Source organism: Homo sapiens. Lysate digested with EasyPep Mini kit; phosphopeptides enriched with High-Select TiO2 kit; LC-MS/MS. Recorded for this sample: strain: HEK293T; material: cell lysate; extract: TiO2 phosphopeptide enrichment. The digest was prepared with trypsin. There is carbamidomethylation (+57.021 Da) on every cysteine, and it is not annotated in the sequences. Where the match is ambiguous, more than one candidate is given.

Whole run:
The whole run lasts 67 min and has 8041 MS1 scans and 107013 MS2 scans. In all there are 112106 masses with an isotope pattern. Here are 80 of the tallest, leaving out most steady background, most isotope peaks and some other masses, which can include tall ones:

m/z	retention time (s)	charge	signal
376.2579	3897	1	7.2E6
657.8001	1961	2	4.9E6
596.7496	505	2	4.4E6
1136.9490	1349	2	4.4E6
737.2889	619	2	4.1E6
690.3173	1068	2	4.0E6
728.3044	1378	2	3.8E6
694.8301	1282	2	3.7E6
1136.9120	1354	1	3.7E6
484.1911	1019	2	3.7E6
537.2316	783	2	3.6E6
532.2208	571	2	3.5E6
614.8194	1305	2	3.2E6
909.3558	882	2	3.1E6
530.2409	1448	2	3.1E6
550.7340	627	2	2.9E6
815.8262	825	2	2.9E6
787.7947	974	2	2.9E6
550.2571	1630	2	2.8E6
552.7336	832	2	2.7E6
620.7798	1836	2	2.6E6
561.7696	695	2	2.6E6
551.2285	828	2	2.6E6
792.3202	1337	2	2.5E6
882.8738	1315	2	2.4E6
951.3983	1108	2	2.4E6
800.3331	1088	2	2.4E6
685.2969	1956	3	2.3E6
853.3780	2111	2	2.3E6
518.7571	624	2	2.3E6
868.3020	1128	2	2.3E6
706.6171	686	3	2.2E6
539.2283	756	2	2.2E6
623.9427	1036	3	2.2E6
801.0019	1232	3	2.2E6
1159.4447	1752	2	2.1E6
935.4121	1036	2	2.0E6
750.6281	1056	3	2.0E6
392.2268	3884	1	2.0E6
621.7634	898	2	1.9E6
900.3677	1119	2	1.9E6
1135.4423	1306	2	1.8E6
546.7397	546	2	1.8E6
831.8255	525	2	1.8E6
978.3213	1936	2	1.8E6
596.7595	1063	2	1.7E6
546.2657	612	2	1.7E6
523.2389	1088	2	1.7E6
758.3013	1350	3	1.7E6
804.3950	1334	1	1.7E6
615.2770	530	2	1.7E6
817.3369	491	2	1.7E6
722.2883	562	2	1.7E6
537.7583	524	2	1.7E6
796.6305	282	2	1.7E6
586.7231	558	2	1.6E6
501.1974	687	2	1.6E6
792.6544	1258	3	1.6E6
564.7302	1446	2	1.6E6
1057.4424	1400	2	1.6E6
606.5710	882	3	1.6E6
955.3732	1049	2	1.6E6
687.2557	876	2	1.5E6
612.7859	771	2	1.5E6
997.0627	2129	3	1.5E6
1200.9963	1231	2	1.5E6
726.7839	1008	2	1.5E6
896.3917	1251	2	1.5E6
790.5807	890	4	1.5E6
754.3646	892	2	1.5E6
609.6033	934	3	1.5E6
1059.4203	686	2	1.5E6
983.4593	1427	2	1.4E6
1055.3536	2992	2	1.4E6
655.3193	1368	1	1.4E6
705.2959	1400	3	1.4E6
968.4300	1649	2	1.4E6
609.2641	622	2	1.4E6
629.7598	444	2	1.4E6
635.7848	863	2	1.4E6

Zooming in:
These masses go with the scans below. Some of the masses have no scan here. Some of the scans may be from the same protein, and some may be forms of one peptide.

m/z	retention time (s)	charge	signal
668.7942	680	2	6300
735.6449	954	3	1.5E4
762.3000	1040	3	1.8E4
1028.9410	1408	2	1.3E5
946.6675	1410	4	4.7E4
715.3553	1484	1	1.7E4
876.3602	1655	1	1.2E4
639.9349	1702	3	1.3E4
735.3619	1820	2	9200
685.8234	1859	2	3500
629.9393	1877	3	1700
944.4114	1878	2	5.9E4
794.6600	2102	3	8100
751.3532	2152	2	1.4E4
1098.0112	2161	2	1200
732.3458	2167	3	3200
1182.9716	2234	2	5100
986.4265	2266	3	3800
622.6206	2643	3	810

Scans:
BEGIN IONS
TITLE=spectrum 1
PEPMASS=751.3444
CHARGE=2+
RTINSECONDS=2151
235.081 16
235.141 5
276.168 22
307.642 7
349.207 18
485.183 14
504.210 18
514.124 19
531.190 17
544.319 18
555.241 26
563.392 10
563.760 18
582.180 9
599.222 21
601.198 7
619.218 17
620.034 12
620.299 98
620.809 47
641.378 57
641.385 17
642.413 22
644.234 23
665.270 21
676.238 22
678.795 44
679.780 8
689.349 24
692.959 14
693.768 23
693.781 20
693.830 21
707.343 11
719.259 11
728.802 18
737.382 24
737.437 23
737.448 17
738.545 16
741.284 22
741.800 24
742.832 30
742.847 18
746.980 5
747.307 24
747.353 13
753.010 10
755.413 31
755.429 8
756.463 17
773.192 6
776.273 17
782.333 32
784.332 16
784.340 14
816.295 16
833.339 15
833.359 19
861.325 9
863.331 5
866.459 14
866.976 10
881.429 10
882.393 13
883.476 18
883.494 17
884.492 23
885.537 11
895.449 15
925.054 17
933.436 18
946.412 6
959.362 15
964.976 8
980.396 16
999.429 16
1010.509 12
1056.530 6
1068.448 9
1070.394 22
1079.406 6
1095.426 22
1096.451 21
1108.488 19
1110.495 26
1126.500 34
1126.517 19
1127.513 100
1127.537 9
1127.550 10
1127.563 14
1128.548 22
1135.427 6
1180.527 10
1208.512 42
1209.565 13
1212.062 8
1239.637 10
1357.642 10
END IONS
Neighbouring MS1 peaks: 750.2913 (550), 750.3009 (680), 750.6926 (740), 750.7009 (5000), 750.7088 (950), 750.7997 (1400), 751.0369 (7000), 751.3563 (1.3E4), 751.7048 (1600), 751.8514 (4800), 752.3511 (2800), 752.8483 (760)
Ions assigned:
- 544.319: y4
- 641.378: y5
- 755.413: y6
- 883.476: y7
- 1126.500: y8
- 563.760: y8(2+)
- 620.299: y9(2+)
- 693.830: y10(2+)
- 619.218: b4
- 861.325: b6
- 1095.426: b8
- 1208.512: b9
- 276.168: y2-H2O
- 866.459: y7-NH3
- 555.241: y8-NH3(2+)
- 601.198: b4-H2O
- 742.832: precursor-NH3(2+)
- 599.222: int IY(+79.97)QN
Assignment: DFIY(+79.97)QNPHIFK, near certain
Protein: Protein arginine N-methyltransferase 3 (PRMT3, O60678)

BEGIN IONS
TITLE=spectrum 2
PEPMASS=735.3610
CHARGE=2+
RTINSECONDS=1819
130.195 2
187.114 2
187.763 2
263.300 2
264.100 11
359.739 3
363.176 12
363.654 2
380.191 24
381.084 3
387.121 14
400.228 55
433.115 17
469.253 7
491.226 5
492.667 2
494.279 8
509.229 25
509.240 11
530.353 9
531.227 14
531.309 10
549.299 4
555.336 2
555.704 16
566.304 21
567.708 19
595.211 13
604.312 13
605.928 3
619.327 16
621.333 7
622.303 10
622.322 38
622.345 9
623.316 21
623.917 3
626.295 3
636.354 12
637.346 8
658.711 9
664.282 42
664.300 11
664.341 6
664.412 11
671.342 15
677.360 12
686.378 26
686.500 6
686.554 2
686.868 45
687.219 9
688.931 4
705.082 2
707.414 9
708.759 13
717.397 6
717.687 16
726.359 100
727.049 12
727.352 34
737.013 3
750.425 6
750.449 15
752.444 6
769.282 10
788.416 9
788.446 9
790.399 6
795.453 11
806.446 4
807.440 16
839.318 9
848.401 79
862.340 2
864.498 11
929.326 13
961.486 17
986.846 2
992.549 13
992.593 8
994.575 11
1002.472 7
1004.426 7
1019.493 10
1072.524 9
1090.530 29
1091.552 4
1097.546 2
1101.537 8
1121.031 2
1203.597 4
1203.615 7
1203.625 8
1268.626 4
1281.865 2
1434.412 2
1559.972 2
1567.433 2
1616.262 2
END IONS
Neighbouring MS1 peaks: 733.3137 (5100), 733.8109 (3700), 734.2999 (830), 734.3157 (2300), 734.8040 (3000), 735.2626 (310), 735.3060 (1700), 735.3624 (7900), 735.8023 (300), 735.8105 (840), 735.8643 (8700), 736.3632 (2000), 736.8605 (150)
Ions assigned:
- 400.228: y3
- 664.282: y5
- 848.401: y7
- 961.486: y8
- 1090.530: y9
- 1203.615: y10
- 380.191: b3
- 509.240: b4
- 622.322: b5
- 806.446: b7
- 469.253: y4-H3PO4
- 566.304: y5-H3PO4
- 637.346: y6-H3PO4
- 750.425: y7-H3PO4
- 992.549: y9-H3PO4
- 1072.524: y9-H2O
- 491.226: b4-H2O
- 604.312: b5-H2O
- 717.397: b6-H2O
- 686.378: precursor-H3PO4(2+)
- 726.359: precursor-H2O(2+)
Assignment: EHIEIIAPS(+79.97)PQR, near certain
Protein: Eukaryotic translation initiation factor 2-alpha kinase 3 (EIF2AK3, Q9NZJ5)

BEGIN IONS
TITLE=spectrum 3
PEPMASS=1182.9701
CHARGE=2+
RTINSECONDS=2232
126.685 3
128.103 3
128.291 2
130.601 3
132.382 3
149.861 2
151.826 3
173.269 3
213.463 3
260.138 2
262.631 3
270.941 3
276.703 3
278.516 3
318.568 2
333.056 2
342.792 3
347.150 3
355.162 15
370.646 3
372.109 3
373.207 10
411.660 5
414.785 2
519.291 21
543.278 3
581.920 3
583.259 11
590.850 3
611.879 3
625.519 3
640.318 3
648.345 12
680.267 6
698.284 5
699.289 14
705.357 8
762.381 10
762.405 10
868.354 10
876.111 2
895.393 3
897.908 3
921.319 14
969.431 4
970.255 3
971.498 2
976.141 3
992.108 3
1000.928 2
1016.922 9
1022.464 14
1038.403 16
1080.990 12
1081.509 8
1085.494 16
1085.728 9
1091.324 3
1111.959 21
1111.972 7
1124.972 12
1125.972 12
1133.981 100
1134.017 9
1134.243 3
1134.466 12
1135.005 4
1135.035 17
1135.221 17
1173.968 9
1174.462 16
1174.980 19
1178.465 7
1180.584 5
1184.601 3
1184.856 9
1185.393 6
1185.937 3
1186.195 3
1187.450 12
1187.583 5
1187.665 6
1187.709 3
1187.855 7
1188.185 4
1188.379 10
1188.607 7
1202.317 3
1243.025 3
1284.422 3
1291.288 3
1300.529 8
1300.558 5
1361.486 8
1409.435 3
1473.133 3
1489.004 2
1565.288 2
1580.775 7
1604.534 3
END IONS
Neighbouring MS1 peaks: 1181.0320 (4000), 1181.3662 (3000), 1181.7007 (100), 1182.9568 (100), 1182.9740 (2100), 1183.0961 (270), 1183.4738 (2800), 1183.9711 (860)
Ions assigned:
- 519.291: y4
- 648.345: y5
- 705.357: y6
- 762.381: y7
- 1187.450: y10
- 1300.558: y11
- 355.162: b3
- 583.259: b5
- 698.284: b6
- 1178.465: b10
- 680.267: b6-H2O
- 868.354: b8-H3PO4
- 1133.981: precursor-H3PO4(2+)
- 1173.968: precursor-H2O(2+)
- 1174.462: precursor-NH3(2+)
Assignment: (-17.03)-QDKPMDTS(+79.97)VLS(+79.97)EEGGEPFQK, likely; alternatively (-17.03)-QDKPMDT(+79.97)SVLS(+79.97)EEGGEPFQK, long shot
Protein: TP53-binding protein 1 (TP53BP1, Q12888)

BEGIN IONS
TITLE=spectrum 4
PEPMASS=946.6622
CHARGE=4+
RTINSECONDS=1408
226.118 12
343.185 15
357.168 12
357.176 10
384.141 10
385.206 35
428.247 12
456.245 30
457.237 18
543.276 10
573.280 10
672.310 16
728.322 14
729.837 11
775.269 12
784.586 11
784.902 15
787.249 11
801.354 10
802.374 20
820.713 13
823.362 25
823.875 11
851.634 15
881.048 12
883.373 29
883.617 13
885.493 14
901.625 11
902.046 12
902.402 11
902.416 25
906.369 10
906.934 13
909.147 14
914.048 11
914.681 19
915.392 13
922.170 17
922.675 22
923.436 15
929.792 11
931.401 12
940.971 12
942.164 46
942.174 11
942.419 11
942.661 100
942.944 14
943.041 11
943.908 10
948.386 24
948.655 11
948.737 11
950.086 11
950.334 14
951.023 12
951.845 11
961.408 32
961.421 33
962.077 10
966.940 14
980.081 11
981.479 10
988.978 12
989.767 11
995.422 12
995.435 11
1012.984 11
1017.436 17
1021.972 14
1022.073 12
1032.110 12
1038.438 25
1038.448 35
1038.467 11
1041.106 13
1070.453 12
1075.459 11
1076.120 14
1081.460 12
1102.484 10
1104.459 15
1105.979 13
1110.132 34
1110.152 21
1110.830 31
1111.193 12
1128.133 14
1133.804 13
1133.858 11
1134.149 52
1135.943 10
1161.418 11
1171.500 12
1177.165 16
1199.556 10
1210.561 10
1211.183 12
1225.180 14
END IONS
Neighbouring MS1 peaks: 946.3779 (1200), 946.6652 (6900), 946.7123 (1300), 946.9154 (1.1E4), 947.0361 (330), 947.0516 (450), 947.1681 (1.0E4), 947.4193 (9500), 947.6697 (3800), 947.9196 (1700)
Ions assigned:
- 226.118: y3(2+)
- 823.362: y14(2+)
- 1104.459: y19(2+)
- 961.421: y26(3+)
- 1110.132: y30(3+)
- 1133.804: y31(3+)
- 385.206: b4
- 456.245: b5
- 543.276: b6
- 672.310: b7
- 801.354: b8
- 902.416: b9
- 1210.561: b12-H2O
- 428.247: a5
- 922.170: precursor-H3PO4(4+)
- 942.164: precursor-H2O(4+)
- 942.419: precursor-NH3(4+)
- 357.176: int GVEA
Assignment: VGVEASEETPQTSSSSARPGT(+79.97)PSDHQSQEASQFER, long shot; alternatively VGVEASEETPQTSS(+79.97)SSARPGTPSDHQSQEASQFER, long shot; alternatively VGVEASEETPQTSSS(+79.97)SARPGTPSDHQSQEASQFER, long shot; alternatively VGVEASEETPQTS(+79.97)SSSARPGTPSDHQSQEASQFER, long shot
Protein: GRB10-interacting GYF protein 2 (GIGYF2, Q6Y7W6), if the peptide is right

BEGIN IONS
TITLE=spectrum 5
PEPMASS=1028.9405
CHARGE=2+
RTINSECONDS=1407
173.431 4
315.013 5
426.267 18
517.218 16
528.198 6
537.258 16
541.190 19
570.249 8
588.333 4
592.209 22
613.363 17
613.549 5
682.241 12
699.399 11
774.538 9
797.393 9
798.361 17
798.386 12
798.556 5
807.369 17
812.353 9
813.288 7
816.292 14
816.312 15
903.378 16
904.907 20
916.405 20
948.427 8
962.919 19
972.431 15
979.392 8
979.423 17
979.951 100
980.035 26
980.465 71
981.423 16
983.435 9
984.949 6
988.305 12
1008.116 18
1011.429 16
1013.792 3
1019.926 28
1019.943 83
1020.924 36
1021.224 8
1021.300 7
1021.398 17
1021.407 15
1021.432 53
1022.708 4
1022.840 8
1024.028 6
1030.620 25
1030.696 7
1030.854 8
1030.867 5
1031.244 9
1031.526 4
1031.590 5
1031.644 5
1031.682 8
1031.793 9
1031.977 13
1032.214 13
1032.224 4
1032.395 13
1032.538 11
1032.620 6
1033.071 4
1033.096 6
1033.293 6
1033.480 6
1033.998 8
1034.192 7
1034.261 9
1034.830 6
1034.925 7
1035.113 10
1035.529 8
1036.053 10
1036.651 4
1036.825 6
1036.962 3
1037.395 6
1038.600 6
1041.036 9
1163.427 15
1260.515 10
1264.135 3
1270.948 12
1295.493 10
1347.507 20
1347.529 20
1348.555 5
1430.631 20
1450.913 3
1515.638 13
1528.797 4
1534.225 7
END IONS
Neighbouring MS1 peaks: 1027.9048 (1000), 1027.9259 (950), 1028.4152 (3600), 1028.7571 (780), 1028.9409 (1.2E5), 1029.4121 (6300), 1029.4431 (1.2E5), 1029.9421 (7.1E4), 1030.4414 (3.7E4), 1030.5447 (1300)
Ions assigned:
- 797.393: y7
- 903.378: y17(2+)
- 541.190: b5
- 816.312: b8
- 1032.395: b10
- 1260.515: b12
- 1347.529: b13
- 426.267: y4-H3PO4
- 699.399: y7-H3PO4
- 962.919: y18-H2O(2+)
- 1515.638: b15-H2O
- 979.951: precursor-H3PO4(2+)
- 1019.926: precursor-H2O(2+)
Assignment: NHSDSSTSESEVSSVS(+79.97)PLK, very likely; alternatively NHSDSSTSESEVSS(+79.97)VSPLK, long shot
Protein: Serine/threonine-protein phosphatase 4 regulatory subunit 2 (PPP4R2, Q9NY27)

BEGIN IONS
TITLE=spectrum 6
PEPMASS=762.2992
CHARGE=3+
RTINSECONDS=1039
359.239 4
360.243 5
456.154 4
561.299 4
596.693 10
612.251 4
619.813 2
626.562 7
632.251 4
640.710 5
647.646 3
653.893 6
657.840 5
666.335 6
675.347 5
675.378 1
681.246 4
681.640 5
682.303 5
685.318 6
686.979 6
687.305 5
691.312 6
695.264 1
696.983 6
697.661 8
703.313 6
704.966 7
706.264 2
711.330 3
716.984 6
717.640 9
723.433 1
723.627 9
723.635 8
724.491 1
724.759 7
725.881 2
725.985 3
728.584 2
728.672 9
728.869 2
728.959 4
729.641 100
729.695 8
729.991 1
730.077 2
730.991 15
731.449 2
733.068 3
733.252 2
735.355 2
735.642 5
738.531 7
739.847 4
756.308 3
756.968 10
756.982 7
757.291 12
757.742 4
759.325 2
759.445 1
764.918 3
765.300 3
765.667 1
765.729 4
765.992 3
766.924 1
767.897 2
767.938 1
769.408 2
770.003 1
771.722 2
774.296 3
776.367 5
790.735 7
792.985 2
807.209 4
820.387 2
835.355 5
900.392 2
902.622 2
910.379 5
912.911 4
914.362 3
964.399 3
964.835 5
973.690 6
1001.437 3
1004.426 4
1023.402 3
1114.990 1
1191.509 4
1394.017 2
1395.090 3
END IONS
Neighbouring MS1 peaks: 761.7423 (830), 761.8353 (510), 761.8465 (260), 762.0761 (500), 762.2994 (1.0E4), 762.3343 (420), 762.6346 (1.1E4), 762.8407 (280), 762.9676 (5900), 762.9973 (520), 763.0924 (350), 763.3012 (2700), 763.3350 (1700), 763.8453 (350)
Ions assigned:
- 359.239: y3
- 561.299: y5
- 820.387: y8
- 711.330: y14(2+)
- 739.847: y15(2+)
- 807.209: b6
- 596.693: b10(2+)
- 733.252: b13(2+)
- 1191.509: y12-NH3
- 724.759: b13-NH3(2+)
- 729.641: precursor-H3PO4(3+)
- 756.308: precursor-H2O(3+)
Assignment: NSS(+79.97)RDS(+79.97)GRGDSVSDSGSDALR, long shot; alternatively NS(+79.97)SRDS(+79.97)GRGDSVSDSGSDALR, long shot; alternatively NS(+79.97)S(+79.97)RDSGRGDSVSDSGSDALR, long shot
Protein: Programmed cell death protein 4 (PDCD4, Q53EL6)

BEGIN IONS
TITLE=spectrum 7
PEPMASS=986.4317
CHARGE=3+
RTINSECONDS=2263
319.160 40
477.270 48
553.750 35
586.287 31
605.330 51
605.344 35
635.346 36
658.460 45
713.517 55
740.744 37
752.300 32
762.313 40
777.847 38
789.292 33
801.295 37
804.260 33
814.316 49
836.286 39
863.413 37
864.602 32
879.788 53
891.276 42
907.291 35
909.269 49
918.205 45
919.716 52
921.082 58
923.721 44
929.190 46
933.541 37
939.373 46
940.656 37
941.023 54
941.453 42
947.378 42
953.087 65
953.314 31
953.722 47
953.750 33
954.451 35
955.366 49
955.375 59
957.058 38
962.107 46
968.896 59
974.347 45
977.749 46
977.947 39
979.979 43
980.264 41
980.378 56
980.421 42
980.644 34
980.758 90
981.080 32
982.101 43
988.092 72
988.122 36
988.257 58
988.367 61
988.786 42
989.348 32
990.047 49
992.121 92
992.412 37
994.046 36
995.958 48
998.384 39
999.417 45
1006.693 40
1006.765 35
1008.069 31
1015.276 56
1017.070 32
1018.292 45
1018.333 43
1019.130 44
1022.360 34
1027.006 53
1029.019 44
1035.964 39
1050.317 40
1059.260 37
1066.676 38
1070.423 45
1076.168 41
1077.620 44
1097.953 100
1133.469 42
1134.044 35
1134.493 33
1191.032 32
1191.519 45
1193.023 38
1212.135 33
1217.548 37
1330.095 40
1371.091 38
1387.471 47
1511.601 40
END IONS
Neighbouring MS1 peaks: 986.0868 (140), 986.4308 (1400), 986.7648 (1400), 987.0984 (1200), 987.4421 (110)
Ions assigned: nothing assigned
Assignment: unknown

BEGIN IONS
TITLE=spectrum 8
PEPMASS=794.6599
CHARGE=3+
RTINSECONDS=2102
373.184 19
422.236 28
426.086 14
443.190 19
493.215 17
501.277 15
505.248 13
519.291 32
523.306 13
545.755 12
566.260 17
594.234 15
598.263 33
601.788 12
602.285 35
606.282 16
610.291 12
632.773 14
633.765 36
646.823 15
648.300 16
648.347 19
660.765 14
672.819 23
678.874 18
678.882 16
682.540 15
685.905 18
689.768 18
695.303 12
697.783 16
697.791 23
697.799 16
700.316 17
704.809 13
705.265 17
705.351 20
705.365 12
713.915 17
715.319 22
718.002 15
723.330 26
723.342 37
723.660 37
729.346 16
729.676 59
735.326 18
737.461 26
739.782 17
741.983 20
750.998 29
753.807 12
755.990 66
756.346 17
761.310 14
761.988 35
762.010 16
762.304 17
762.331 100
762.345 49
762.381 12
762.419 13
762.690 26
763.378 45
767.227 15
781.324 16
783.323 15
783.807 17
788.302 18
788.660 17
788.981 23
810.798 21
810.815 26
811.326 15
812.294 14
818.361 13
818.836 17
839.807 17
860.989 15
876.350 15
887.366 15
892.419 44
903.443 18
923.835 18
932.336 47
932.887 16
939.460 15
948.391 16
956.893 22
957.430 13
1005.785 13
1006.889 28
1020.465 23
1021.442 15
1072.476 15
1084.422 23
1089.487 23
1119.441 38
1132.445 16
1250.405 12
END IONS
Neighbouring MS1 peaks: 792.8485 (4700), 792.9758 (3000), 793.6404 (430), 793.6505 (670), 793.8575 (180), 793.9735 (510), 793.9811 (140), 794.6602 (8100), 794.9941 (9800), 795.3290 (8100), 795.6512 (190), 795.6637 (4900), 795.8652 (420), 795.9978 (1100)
Ions assigned:
- 422.236: y3
- 519.291: y4
- 648.347: y5
- 705.351: y6
- 762.381: y7
- 1020.465: y9
- 594.234: y10(2+)
- 700.316: y12(2+)
- 783.807: y13(2+)
- 715.319: b6
- 598.263: b10(2+)
- 810.798: b13(2+)
- 932.336: b16(2+)
- 373.184: y7-NH3(2+)
- 1089.487: y10-H3PO4
- 601.788: y11-H3PO4(2+)
- 956.893: y17-H3PO4(2+)
- 443.190: b8-H3PO4(2+)
- 632.773: b11-H3PO4(2+)
- 818.836: b15-H3PO4(2+)
- 923.835: b16-NH3(2+)
- 762.010: precursor-H3PO4(3+)
- 788.660: precursor-H2O(3+)
- 788.981: precursor-NH3(3+)
Assignment: QDKPMDTS(+79.97)VLS(+79.97)EEGGEPFQK, likely; alternatively QDKPMDT(+79.97)SVLS(+79.97)EEGGEPFQK, long shot
Protein: TP53-binding protein 1 (TP53BP1, Q12888)

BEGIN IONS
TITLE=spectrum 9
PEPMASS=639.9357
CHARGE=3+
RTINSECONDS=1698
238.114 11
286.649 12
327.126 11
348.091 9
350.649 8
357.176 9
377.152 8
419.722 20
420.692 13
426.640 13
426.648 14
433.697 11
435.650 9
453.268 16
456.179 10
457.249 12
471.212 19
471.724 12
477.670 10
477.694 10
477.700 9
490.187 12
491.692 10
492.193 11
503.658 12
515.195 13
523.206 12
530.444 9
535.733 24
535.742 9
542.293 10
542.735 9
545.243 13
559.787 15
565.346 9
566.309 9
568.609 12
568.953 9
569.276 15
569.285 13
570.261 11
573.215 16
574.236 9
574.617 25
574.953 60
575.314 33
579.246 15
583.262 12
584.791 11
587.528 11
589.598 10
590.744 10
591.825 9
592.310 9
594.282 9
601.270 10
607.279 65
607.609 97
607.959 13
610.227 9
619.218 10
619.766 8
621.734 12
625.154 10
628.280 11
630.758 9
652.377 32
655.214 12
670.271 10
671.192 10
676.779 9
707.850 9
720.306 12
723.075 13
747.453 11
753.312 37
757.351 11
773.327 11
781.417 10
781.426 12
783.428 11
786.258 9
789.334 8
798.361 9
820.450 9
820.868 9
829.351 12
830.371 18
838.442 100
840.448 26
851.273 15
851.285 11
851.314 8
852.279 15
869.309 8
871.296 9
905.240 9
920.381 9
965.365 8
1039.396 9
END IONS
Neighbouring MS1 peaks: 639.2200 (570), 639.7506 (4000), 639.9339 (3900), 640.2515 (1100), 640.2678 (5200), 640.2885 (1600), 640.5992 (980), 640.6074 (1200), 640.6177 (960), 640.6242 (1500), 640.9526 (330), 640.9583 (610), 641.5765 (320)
Ions assigned:
- 565.346: y5
- 652.377: y6
- 781.417: y7
- 838.442: y8
- 419.722: y8(2+)
- 575.314: y11(2+)
- 566.309: y11-H2O(2+)
- 671.192: b5-H3PO4
- 491.692: b8-H3PO4(2+)
- 1039.396: b9-H3PO4
- 720.306: b13-H3PO4(2+)
- 607.279: precursor-H3PO4(3+)
- 492.193: b8-H3PO4(2+)+i
- 607.609: precursor-H3PO4(3+)+i
Assignment: T(+79.97)RS(+79.97)PS(+79.97)PTLGESLAPHK, likely; alternatively TRS(+79.97)PS(+79.97)PT(+79.97)LGESLAPHK, long shot
Protein: Pleckstrin homology-like domain family B member 1 (PHLDB1, Q86UU1), if the peptide is right

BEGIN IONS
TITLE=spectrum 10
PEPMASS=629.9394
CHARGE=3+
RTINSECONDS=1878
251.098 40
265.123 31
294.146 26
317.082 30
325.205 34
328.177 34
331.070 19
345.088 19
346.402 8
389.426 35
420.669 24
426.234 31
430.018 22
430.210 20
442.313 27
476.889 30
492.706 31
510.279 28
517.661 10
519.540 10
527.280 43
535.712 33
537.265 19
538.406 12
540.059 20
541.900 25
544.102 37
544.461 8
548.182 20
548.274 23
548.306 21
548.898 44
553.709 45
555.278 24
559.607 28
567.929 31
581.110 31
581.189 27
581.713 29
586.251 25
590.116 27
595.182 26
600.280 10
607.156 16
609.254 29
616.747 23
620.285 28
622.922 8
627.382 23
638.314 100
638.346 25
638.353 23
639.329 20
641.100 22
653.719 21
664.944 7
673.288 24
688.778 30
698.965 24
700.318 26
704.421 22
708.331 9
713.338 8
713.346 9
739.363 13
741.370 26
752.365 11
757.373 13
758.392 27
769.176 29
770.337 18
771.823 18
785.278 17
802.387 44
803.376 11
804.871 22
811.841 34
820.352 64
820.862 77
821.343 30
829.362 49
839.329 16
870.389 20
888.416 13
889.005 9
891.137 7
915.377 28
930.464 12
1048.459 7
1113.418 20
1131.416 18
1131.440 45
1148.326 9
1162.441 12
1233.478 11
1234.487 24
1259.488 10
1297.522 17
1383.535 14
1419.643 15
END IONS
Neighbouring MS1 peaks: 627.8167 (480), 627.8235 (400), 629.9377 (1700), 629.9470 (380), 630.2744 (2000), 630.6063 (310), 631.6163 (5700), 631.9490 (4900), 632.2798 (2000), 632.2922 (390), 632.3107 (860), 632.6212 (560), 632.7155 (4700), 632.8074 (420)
Ions assigned:
- 537.265: y4
- 638.314: y5
- 888.416: y7
- 1131.440: y8
- 616.747: y9(2+)
- 829.362: y13(2+)
- 555.278: b5
- 757.373: b7
- 771.823: y12-H2O(2+)
- 820.352: y13-H2O(2+)
- 739.363: b7-H2O
- 1233.478: b10-NH3
- 527.280: a5
- 426.234: int PINT
- 595.182: int TY(+79.97)SY
Assignment: TEPINTTY(+79.97)SYTDFQK, near certain
Protein: DDB1- and CUL4-associated factor 16 (DCAF16, Q9NXF7)

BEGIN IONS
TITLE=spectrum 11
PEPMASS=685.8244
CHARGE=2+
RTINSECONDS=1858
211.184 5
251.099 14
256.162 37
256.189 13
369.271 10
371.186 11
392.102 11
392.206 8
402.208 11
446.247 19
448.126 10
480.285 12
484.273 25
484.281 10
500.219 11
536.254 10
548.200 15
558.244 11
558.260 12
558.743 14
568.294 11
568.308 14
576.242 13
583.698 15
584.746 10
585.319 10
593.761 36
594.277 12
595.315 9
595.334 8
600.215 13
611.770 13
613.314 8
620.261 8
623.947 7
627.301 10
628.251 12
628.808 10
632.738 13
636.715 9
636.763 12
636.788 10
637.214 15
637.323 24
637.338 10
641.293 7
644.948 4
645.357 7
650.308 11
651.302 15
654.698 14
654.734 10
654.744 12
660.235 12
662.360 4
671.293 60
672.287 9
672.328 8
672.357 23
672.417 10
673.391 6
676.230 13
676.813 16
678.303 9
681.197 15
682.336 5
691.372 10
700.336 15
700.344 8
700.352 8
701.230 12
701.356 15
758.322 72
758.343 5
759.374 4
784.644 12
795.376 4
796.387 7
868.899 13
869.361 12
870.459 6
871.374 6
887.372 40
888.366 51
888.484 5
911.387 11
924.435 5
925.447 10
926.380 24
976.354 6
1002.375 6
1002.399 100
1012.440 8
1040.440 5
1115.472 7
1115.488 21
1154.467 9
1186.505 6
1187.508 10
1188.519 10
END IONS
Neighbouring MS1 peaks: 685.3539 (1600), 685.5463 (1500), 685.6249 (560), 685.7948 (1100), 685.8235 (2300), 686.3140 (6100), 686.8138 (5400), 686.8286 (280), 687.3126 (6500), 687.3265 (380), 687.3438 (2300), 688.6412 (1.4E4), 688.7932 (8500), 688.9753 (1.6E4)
Ions assigned:
- 671.293: y5
- 758.322: y6
- 887.372: y7
- 1002.399: y8
- 1115.472: y9
- 558.244: y9(2+)
- 1186.505: y10
- 593.761: y10(2+)
- 650.308: y11(2+)
- 256.162: b3
- 484.273: b5
- 613.314: b6
- 700.352: b7
- 1040.440: b9
- 869.361: y7-H2O
- 584.746: y10-H2O(2+)
- 641.293: y11-H2O(2+)
- 595.315: b6-H2O
- 682.336: b7-H2O
- 672.357: a7
- 1012.440: a9
- 676.813: precursor-H2O(2+)
- 558.743: y9(2+)+i
Assignment: ALALDESPY(+79.97)GVR, near certain
Protein: L-fucose dehydrogenase (HSD17B14, Q9BPX1)

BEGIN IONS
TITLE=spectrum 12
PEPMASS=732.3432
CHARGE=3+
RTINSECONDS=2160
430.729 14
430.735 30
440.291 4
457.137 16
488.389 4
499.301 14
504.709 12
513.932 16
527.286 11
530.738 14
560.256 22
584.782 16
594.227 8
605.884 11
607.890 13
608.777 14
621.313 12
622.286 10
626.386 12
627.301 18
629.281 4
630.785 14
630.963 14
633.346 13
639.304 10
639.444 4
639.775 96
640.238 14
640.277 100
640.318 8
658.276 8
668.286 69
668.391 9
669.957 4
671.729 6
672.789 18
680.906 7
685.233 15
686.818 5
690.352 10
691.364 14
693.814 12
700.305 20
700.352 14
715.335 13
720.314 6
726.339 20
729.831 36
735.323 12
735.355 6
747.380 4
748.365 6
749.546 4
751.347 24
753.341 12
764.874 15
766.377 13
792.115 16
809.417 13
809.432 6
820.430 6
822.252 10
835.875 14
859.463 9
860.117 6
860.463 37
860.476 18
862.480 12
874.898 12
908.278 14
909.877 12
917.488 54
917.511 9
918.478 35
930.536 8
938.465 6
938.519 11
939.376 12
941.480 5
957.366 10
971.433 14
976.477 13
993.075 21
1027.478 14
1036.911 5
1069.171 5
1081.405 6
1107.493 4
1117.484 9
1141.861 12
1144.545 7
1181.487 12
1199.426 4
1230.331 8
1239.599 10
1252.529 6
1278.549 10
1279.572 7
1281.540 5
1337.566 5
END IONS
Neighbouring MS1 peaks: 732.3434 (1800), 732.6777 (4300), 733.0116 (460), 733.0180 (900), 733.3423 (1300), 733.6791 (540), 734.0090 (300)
Ions assigned:
- 639.304: y5
- 809.417: y7
- 938.465: y8
- 1181.487: y9
- 1278.549: y10
- 639.775: y10(2+)
- 668.286: y11(2+)
- 753.341: y13(2+)
- 527.286: b4
- 690.352: b5
- 747.380: b6
- 860.463: b7
- 430.735: b7(2+)
- 917.488: b8
- 629.281: b10(2+)
- 693.814: b11(2+)
- 440.291: y4-H2O
- 622.286: y5-NH3
- 720.314: b12-H2O(2+)
- 499.301: a4
- 726.339: precursor-H2O(3+)
- 640.238: int PY(+79.97)EAV
- 640.277: y10(2+)+i
Assignment: LREQYGLGPY(+79.97)EAVT(+79.97)PLTK, very likely; alternatively LREQYGLGPY(+79.97)EAVTPLT(+79.97)K, long shot
Protein: TP53-binding protein 1 (TP53BP1, Q12888)

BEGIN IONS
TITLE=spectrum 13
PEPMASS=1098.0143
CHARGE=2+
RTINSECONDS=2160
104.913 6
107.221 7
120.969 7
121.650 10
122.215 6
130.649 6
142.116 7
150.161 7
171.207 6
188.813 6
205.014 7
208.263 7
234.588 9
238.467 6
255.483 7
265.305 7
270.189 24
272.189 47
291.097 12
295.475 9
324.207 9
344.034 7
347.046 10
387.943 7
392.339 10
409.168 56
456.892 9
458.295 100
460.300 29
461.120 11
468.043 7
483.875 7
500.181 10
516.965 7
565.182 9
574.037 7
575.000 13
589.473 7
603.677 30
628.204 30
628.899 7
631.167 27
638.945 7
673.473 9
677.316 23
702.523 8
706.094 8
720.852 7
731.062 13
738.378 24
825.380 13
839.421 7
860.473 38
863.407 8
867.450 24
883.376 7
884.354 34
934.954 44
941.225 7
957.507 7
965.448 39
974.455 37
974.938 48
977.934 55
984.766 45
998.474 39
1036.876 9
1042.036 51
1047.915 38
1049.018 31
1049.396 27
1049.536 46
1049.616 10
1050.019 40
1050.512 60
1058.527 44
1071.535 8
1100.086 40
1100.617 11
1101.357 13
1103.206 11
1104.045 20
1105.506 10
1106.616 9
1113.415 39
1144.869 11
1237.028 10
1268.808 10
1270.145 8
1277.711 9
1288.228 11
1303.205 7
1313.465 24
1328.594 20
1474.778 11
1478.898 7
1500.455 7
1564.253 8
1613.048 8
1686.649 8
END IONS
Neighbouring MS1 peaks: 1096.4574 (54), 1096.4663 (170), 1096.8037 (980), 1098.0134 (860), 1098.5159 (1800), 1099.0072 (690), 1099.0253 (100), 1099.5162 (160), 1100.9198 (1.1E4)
Ions assigned:
- 458.295: y4
- 738.378: y6
- 270.189: b2
- 860.473: b7
- 974.455: b16(2+)
- 965.448: b16-H2O(2+)
- 1049.018: precursor-H3PO4(2+)
Assignment: LREQYGLGPY(+79.97)EAVT(+79.97)PLTK, very likely
Protein: TP53-binding protein 1 (TP53BP1, Q12888)

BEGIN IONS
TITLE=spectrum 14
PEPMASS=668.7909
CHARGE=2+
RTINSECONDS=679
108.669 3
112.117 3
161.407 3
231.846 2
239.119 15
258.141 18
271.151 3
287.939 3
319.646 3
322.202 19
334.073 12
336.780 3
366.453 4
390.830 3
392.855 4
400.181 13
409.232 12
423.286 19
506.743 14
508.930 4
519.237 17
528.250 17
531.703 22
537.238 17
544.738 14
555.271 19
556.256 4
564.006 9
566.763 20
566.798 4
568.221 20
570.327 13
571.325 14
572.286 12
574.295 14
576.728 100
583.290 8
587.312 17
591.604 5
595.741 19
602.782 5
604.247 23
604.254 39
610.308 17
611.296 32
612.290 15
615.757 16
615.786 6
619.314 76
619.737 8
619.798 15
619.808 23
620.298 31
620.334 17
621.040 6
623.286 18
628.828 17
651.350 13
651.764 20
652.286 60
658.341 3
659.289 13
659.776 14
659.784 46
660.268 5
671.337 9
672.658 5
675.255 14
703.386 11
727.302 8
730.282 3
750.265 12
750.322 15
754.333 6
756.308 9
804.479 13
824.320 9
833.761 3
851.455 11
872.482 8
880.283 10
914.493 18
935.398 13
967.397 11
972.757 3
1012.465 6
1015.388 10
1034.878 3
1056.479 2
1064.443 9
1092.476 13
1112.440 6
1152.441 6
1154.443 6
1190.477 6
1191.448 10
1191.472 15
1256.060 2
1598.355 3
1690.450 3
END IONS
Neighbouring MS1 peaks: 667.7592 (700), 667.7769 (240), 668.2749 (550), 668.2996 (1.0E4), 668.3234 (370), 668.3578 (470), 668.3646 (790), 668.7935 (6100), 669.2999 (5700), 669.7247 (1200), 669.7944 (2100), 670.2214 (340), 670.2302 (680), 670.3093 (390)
Ions assigned:
- 587.312: y5
- 1015.388: y8
- 1152.441: y9
- 576.728: y9(2+)
- 750.265: b6
- 531.703: b9(2+)
- 1190.477: b10
- 595.741: b10(2+)
- 258.141: y2-NH3
- 568.221: y9-NH3(2+)
- 652.286: b6-H3PO4
- 1092.476: b10-H3PO4
- 619.798: precursor-H3PO4(2+)
- 659.784: precursor-H2O(2+)
- 660.268: precursor-NH3(2+)
- 400.181: int SPTN
Assignment: ALHT(+79.97)CSPTNQK, toss-up; alternatively ALHTCS(+79.97)PTNQK, long shot
Protein: Isoform 2 of Potassium voltage-gated channel subfamily KQT member 5 (KCNQ5, Q9NR82-2)

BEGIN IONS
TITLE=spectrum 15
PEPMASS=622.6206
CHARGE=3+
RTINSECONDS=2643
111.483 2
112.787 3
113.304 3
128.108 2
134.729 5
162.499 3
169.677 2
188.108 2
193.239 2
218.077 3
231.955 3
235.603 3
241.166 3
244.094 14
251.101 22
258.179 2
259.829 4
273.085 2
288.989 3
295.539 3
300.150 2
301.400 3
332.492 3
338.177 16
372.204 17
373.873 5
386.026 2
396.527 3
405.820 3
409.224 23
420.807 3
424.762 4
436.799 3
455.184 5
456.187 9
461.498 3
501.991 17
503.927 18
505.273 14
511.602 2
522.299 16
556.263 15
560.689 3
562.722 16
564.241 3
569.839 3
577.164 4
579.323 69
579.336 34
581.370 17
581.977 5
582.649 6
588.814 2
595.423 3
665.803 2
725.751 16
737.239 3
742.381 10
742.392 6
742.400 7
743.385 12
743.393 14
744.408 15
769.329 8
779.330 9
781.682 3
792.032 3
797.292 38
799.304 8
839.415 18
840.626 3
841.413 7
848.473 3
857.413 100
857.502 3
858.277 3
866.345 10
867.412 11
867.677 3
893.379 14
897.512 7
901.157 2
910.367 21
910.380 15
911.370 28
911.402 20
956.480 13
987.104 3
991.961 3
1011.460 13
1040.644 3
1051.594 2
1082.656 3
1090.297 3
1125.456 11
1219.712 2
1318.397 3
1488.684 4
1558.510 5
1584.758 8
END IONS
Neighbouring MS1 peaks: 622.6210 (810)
Ions assigned:
- 338.177: y2
- 409.224: y3
- 522.299: y4
- 579.323: y5
- 742.392: y6
- 857.413: y7
- 956.480: y8
- 455.184: b4
- 797.292: b6
- 910.367: b7
- 505.273: y4-NH3
- 839.415: y7-H2O
- 867.412: y14-H2O(2+)
- 456.187: int VY(+79.97)L
Assignment: NPDQVY(+79.97)LVDYGLAYR, near certain
Protein: Serine/threonine-protein kinase VRK1 (VRK1, Q99986)

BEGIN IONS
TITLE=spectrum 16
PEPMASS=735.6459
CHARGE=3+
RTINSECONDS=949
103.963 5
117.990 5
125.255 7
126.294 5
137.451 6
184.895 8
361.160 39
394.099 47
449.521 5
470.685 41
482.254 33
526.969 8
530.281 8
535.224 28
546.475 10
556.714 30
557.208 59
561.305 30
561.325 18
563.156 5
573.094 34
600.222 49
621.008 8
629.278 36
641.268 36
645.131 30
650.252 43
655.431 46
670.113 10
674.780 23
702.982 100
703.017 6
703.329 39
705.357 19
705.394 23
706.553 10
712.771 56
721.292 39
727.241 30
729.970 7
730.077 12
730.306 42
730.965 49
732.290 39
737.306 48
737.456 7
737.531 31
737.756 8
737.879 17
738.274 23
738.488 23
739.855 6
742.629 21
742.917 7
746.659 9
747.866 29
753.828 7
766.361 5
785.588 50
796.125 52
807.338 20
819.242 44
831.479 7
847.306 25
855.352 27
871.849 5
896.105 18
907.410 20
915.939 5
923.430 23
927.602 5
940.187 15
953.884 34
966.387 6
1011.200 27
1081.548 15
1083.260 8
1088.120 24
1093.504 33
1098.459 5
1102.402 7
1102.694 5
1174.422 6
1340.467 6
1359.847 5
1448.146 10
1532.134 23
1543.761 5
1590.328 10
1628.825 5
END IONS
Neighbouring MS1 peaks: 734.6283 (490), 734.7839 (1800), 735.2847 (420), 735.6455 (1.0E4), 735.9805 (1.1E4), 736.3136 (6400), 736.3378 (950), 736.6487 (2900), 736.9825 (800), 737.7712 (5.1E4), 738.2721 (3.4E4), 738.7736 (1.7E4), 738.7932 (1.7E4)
Ions assigned:
- 561.305: y5
- 705.357: y7
- 907.410: y9
- 1093.504: y11
- 739.855: y15(2+)
- 727.241: b6
- 470.685: b8(2+)
- 556.714: b10(2+)
- 600.222: b11(2+)
- 702.982: precursor-H3PO4(3+)
- 729.970: precursor-NH3(3+)
Assignment: NSS(+79.97)RDSGRGDSVSDSGSDALR, toss-up; alternatively NS(+79.97)SRDSGRGDSVSDSGSDALR, long shot; alternatively NSSRDS(+79.97)GRGDSVSDSGSDALR, long shot
Protein: Programmed cell death protein 4 (PDCD4, Q53EL6)

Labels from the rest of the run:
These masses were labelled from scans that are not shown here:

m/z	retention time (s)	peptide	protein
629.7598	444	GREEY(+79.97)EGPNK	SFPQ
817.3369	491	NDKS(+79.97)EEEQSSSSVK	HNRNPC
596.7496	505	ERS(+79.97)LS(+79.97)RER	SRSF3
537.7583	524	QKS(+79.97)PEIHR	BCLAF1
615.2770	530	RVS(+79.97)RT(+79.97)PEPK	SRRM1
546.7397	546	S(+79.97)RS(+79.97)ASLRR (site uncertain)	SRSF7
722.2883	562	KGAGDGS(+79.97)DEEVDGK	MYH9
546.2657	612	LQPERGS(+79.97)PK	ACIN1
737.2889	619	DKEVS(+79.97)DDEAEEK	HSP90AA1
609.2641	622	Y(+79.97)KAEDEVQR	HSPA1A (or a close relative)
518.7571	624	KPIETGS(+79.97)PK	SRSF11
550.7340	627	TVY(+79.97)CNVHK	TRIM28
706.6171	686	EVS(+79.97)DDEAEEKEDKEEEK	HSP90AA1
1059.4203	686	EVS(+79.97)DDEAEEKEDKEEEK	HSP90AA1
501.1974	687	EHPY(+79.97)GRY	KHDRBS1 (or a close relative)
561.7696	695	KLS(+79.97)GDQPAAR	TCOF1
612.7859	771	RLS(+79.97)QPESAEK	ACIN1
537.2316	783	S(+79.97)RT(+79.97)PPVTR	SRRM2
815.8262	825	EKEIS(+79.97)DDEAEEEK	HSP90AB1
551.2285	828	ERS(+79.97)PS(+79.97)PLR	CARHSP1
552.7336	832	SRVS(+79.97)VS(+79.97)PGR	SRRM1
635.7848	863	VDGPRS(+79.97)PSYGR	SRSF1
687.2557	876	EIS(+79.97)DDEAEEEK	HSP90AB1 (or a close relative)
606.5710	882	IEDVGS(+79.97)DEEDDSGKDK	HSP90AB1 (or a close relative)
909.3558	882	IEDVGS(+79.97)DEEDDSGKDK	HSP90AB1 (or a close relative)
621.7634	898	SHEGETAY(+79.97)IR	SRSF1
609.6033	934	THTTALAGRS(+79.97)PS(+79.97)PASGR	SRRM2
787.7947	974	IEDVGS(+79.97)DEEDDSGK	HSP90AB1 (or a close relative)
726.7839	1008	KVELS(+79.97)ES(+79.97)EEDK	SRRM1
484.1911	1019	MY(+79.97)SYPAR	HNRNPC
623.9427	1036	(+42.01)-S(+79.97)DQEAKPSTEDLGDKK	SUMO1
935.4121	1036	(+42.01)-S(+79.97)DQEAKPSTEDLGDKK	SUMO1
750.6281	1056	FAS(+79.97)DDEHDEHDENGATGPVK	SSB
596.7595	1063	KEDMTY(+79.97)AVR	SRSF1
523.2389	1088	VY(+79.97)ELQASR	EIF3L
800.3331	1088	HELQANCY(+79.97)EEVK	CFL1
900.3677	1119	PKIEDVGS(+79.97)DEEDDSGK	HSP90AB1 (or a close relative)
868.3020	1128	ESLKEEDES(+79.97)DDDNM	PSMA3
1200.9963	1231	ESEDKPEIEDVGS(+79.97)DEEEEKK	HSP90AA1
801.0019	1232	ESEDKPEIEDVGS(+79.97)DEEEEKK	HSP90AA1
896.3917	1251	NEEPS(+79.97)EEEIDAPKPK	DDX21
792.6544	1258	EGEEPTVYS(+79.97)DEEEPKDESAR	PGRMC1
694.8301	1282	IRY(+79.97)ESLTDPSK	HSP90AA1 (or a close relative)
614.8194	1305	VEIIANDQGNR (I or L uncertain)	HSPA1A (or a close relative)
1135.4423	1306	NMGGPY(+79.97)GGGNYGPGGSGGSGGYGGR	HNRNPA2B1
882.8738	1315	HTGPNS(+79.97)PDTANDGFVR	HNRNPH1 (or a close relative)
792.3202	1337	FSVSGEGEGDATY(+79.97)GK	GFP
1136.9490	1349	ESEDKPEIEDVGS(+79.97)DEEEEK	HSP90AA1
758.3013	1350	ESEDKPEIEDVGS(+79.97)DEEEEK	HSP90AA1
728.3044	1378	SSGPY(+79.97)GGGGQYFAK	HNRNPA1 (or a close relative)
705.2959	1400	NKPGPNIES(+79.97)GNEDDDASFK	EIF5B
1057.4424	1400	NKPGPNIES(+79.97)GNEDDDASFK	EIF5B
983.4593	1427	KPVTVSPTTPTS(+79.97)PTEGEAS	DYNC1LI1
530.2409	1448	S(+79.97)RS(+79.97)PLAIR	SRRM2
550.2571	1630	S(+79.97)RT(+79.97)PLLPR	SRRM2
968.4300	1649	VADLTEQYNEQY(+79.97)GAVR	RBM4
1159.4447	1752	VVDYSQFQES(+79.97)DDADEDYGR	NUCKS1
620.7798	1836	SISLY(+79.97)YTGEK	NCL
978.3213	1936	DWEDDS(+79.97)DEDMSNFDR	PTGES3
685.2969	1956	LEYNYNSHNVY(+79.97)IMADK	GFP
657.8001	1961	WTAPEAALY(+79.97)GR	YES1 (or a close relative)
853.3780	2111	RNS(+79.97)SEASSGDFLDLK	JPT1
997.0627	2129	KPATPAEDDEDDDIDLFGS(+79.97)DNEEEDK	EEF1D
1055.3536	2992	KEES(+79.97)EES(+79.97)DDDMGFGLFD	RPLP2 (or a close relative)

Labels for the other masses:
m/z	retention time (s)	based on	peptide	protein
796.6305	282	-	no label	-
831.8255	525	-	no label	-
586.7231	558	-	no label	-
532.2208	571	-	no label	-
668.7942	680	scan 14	ALHT(+79.97)CSPTNQK (site uncertain)	KCNQ5
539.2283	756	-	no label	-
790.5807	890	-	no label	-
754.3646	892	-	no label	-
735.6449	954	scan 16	NSS(+79.97)RDSGRGDSVSDSGSDALR (site uncertain)	PDCD4
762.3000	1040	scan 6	NSS(+79.97)RDS(+79.97)GRGDSVSDSGSDALR (site uncertain)	PDCD4
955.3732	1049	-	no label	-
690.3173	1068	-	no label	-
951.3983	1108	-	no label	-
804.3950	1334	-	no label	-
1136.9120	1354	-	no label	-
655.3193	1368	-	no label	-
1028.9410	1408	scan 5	NHSDSSTSESEVSSVS(+79.97)PLK (site uncertain)	PPP4R2
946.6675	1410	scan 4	VGVEASEETPQTSSSSARPGT(+79.97)PSDHQSQEASQFER (only a guess)	GIGYF2, if the peptide is right
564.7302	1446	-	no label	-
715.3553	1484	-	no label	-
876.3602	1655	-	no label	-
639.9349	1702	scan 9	T(+79.97)RS(+79.97)PS(+79.97)PTLGESLAPHK (uncertain)	PHLDB1, if the peptide is right
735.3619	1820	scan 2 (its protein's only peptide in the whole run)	EHIEIIAPS(+79.97)PQR	EIF2AK3 (rests on one peptide)
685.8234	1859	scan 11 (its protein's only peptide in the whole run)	ALALDESPY(+79.97)GVR	HSD17B14 (rests on one peptide)
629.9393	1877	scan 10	TEPINTTY(+79.97)SYTDFQK	DCAF16
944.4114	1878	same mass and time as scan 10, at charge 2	TEPINTTY(+79.97)SYTDFQK	DCAF16
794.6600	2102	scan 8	QDKPMDTS(+79.97)VLS(+79.97)EEGGEPFQK (site uncertain)	TP53BP1
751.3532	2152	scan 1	DFIY(+79.97)QNPHIFK	PRMT3
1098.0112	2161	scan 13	LREQYGLGPY(+79.97)EAVT(+79.97)PLTK	TP53BP1
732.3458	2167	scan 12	LREQYGLGPY(+79.97)EAVT(+79.97)PLTK (site uncertain)	TP53BP1
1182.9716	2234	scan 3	(-17.03)-QDKPMDTS(+79.97)VLS(+79.97)EEGGEPFQK (site uncertain)	TP53BP1
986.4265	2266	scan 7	no label	-
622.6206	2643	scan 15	NPDQVY(+79.97)LVDYGLAYR	VRK1
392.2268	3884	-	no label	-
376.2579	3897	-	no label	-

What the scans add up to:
- Scans 3, 8, 12 and 13: 2 peptides of TP53-binding protein 1 (TP53BP1, Q12888). These scans cover residues 388-407 and 1596-1613 of its 1972 residues.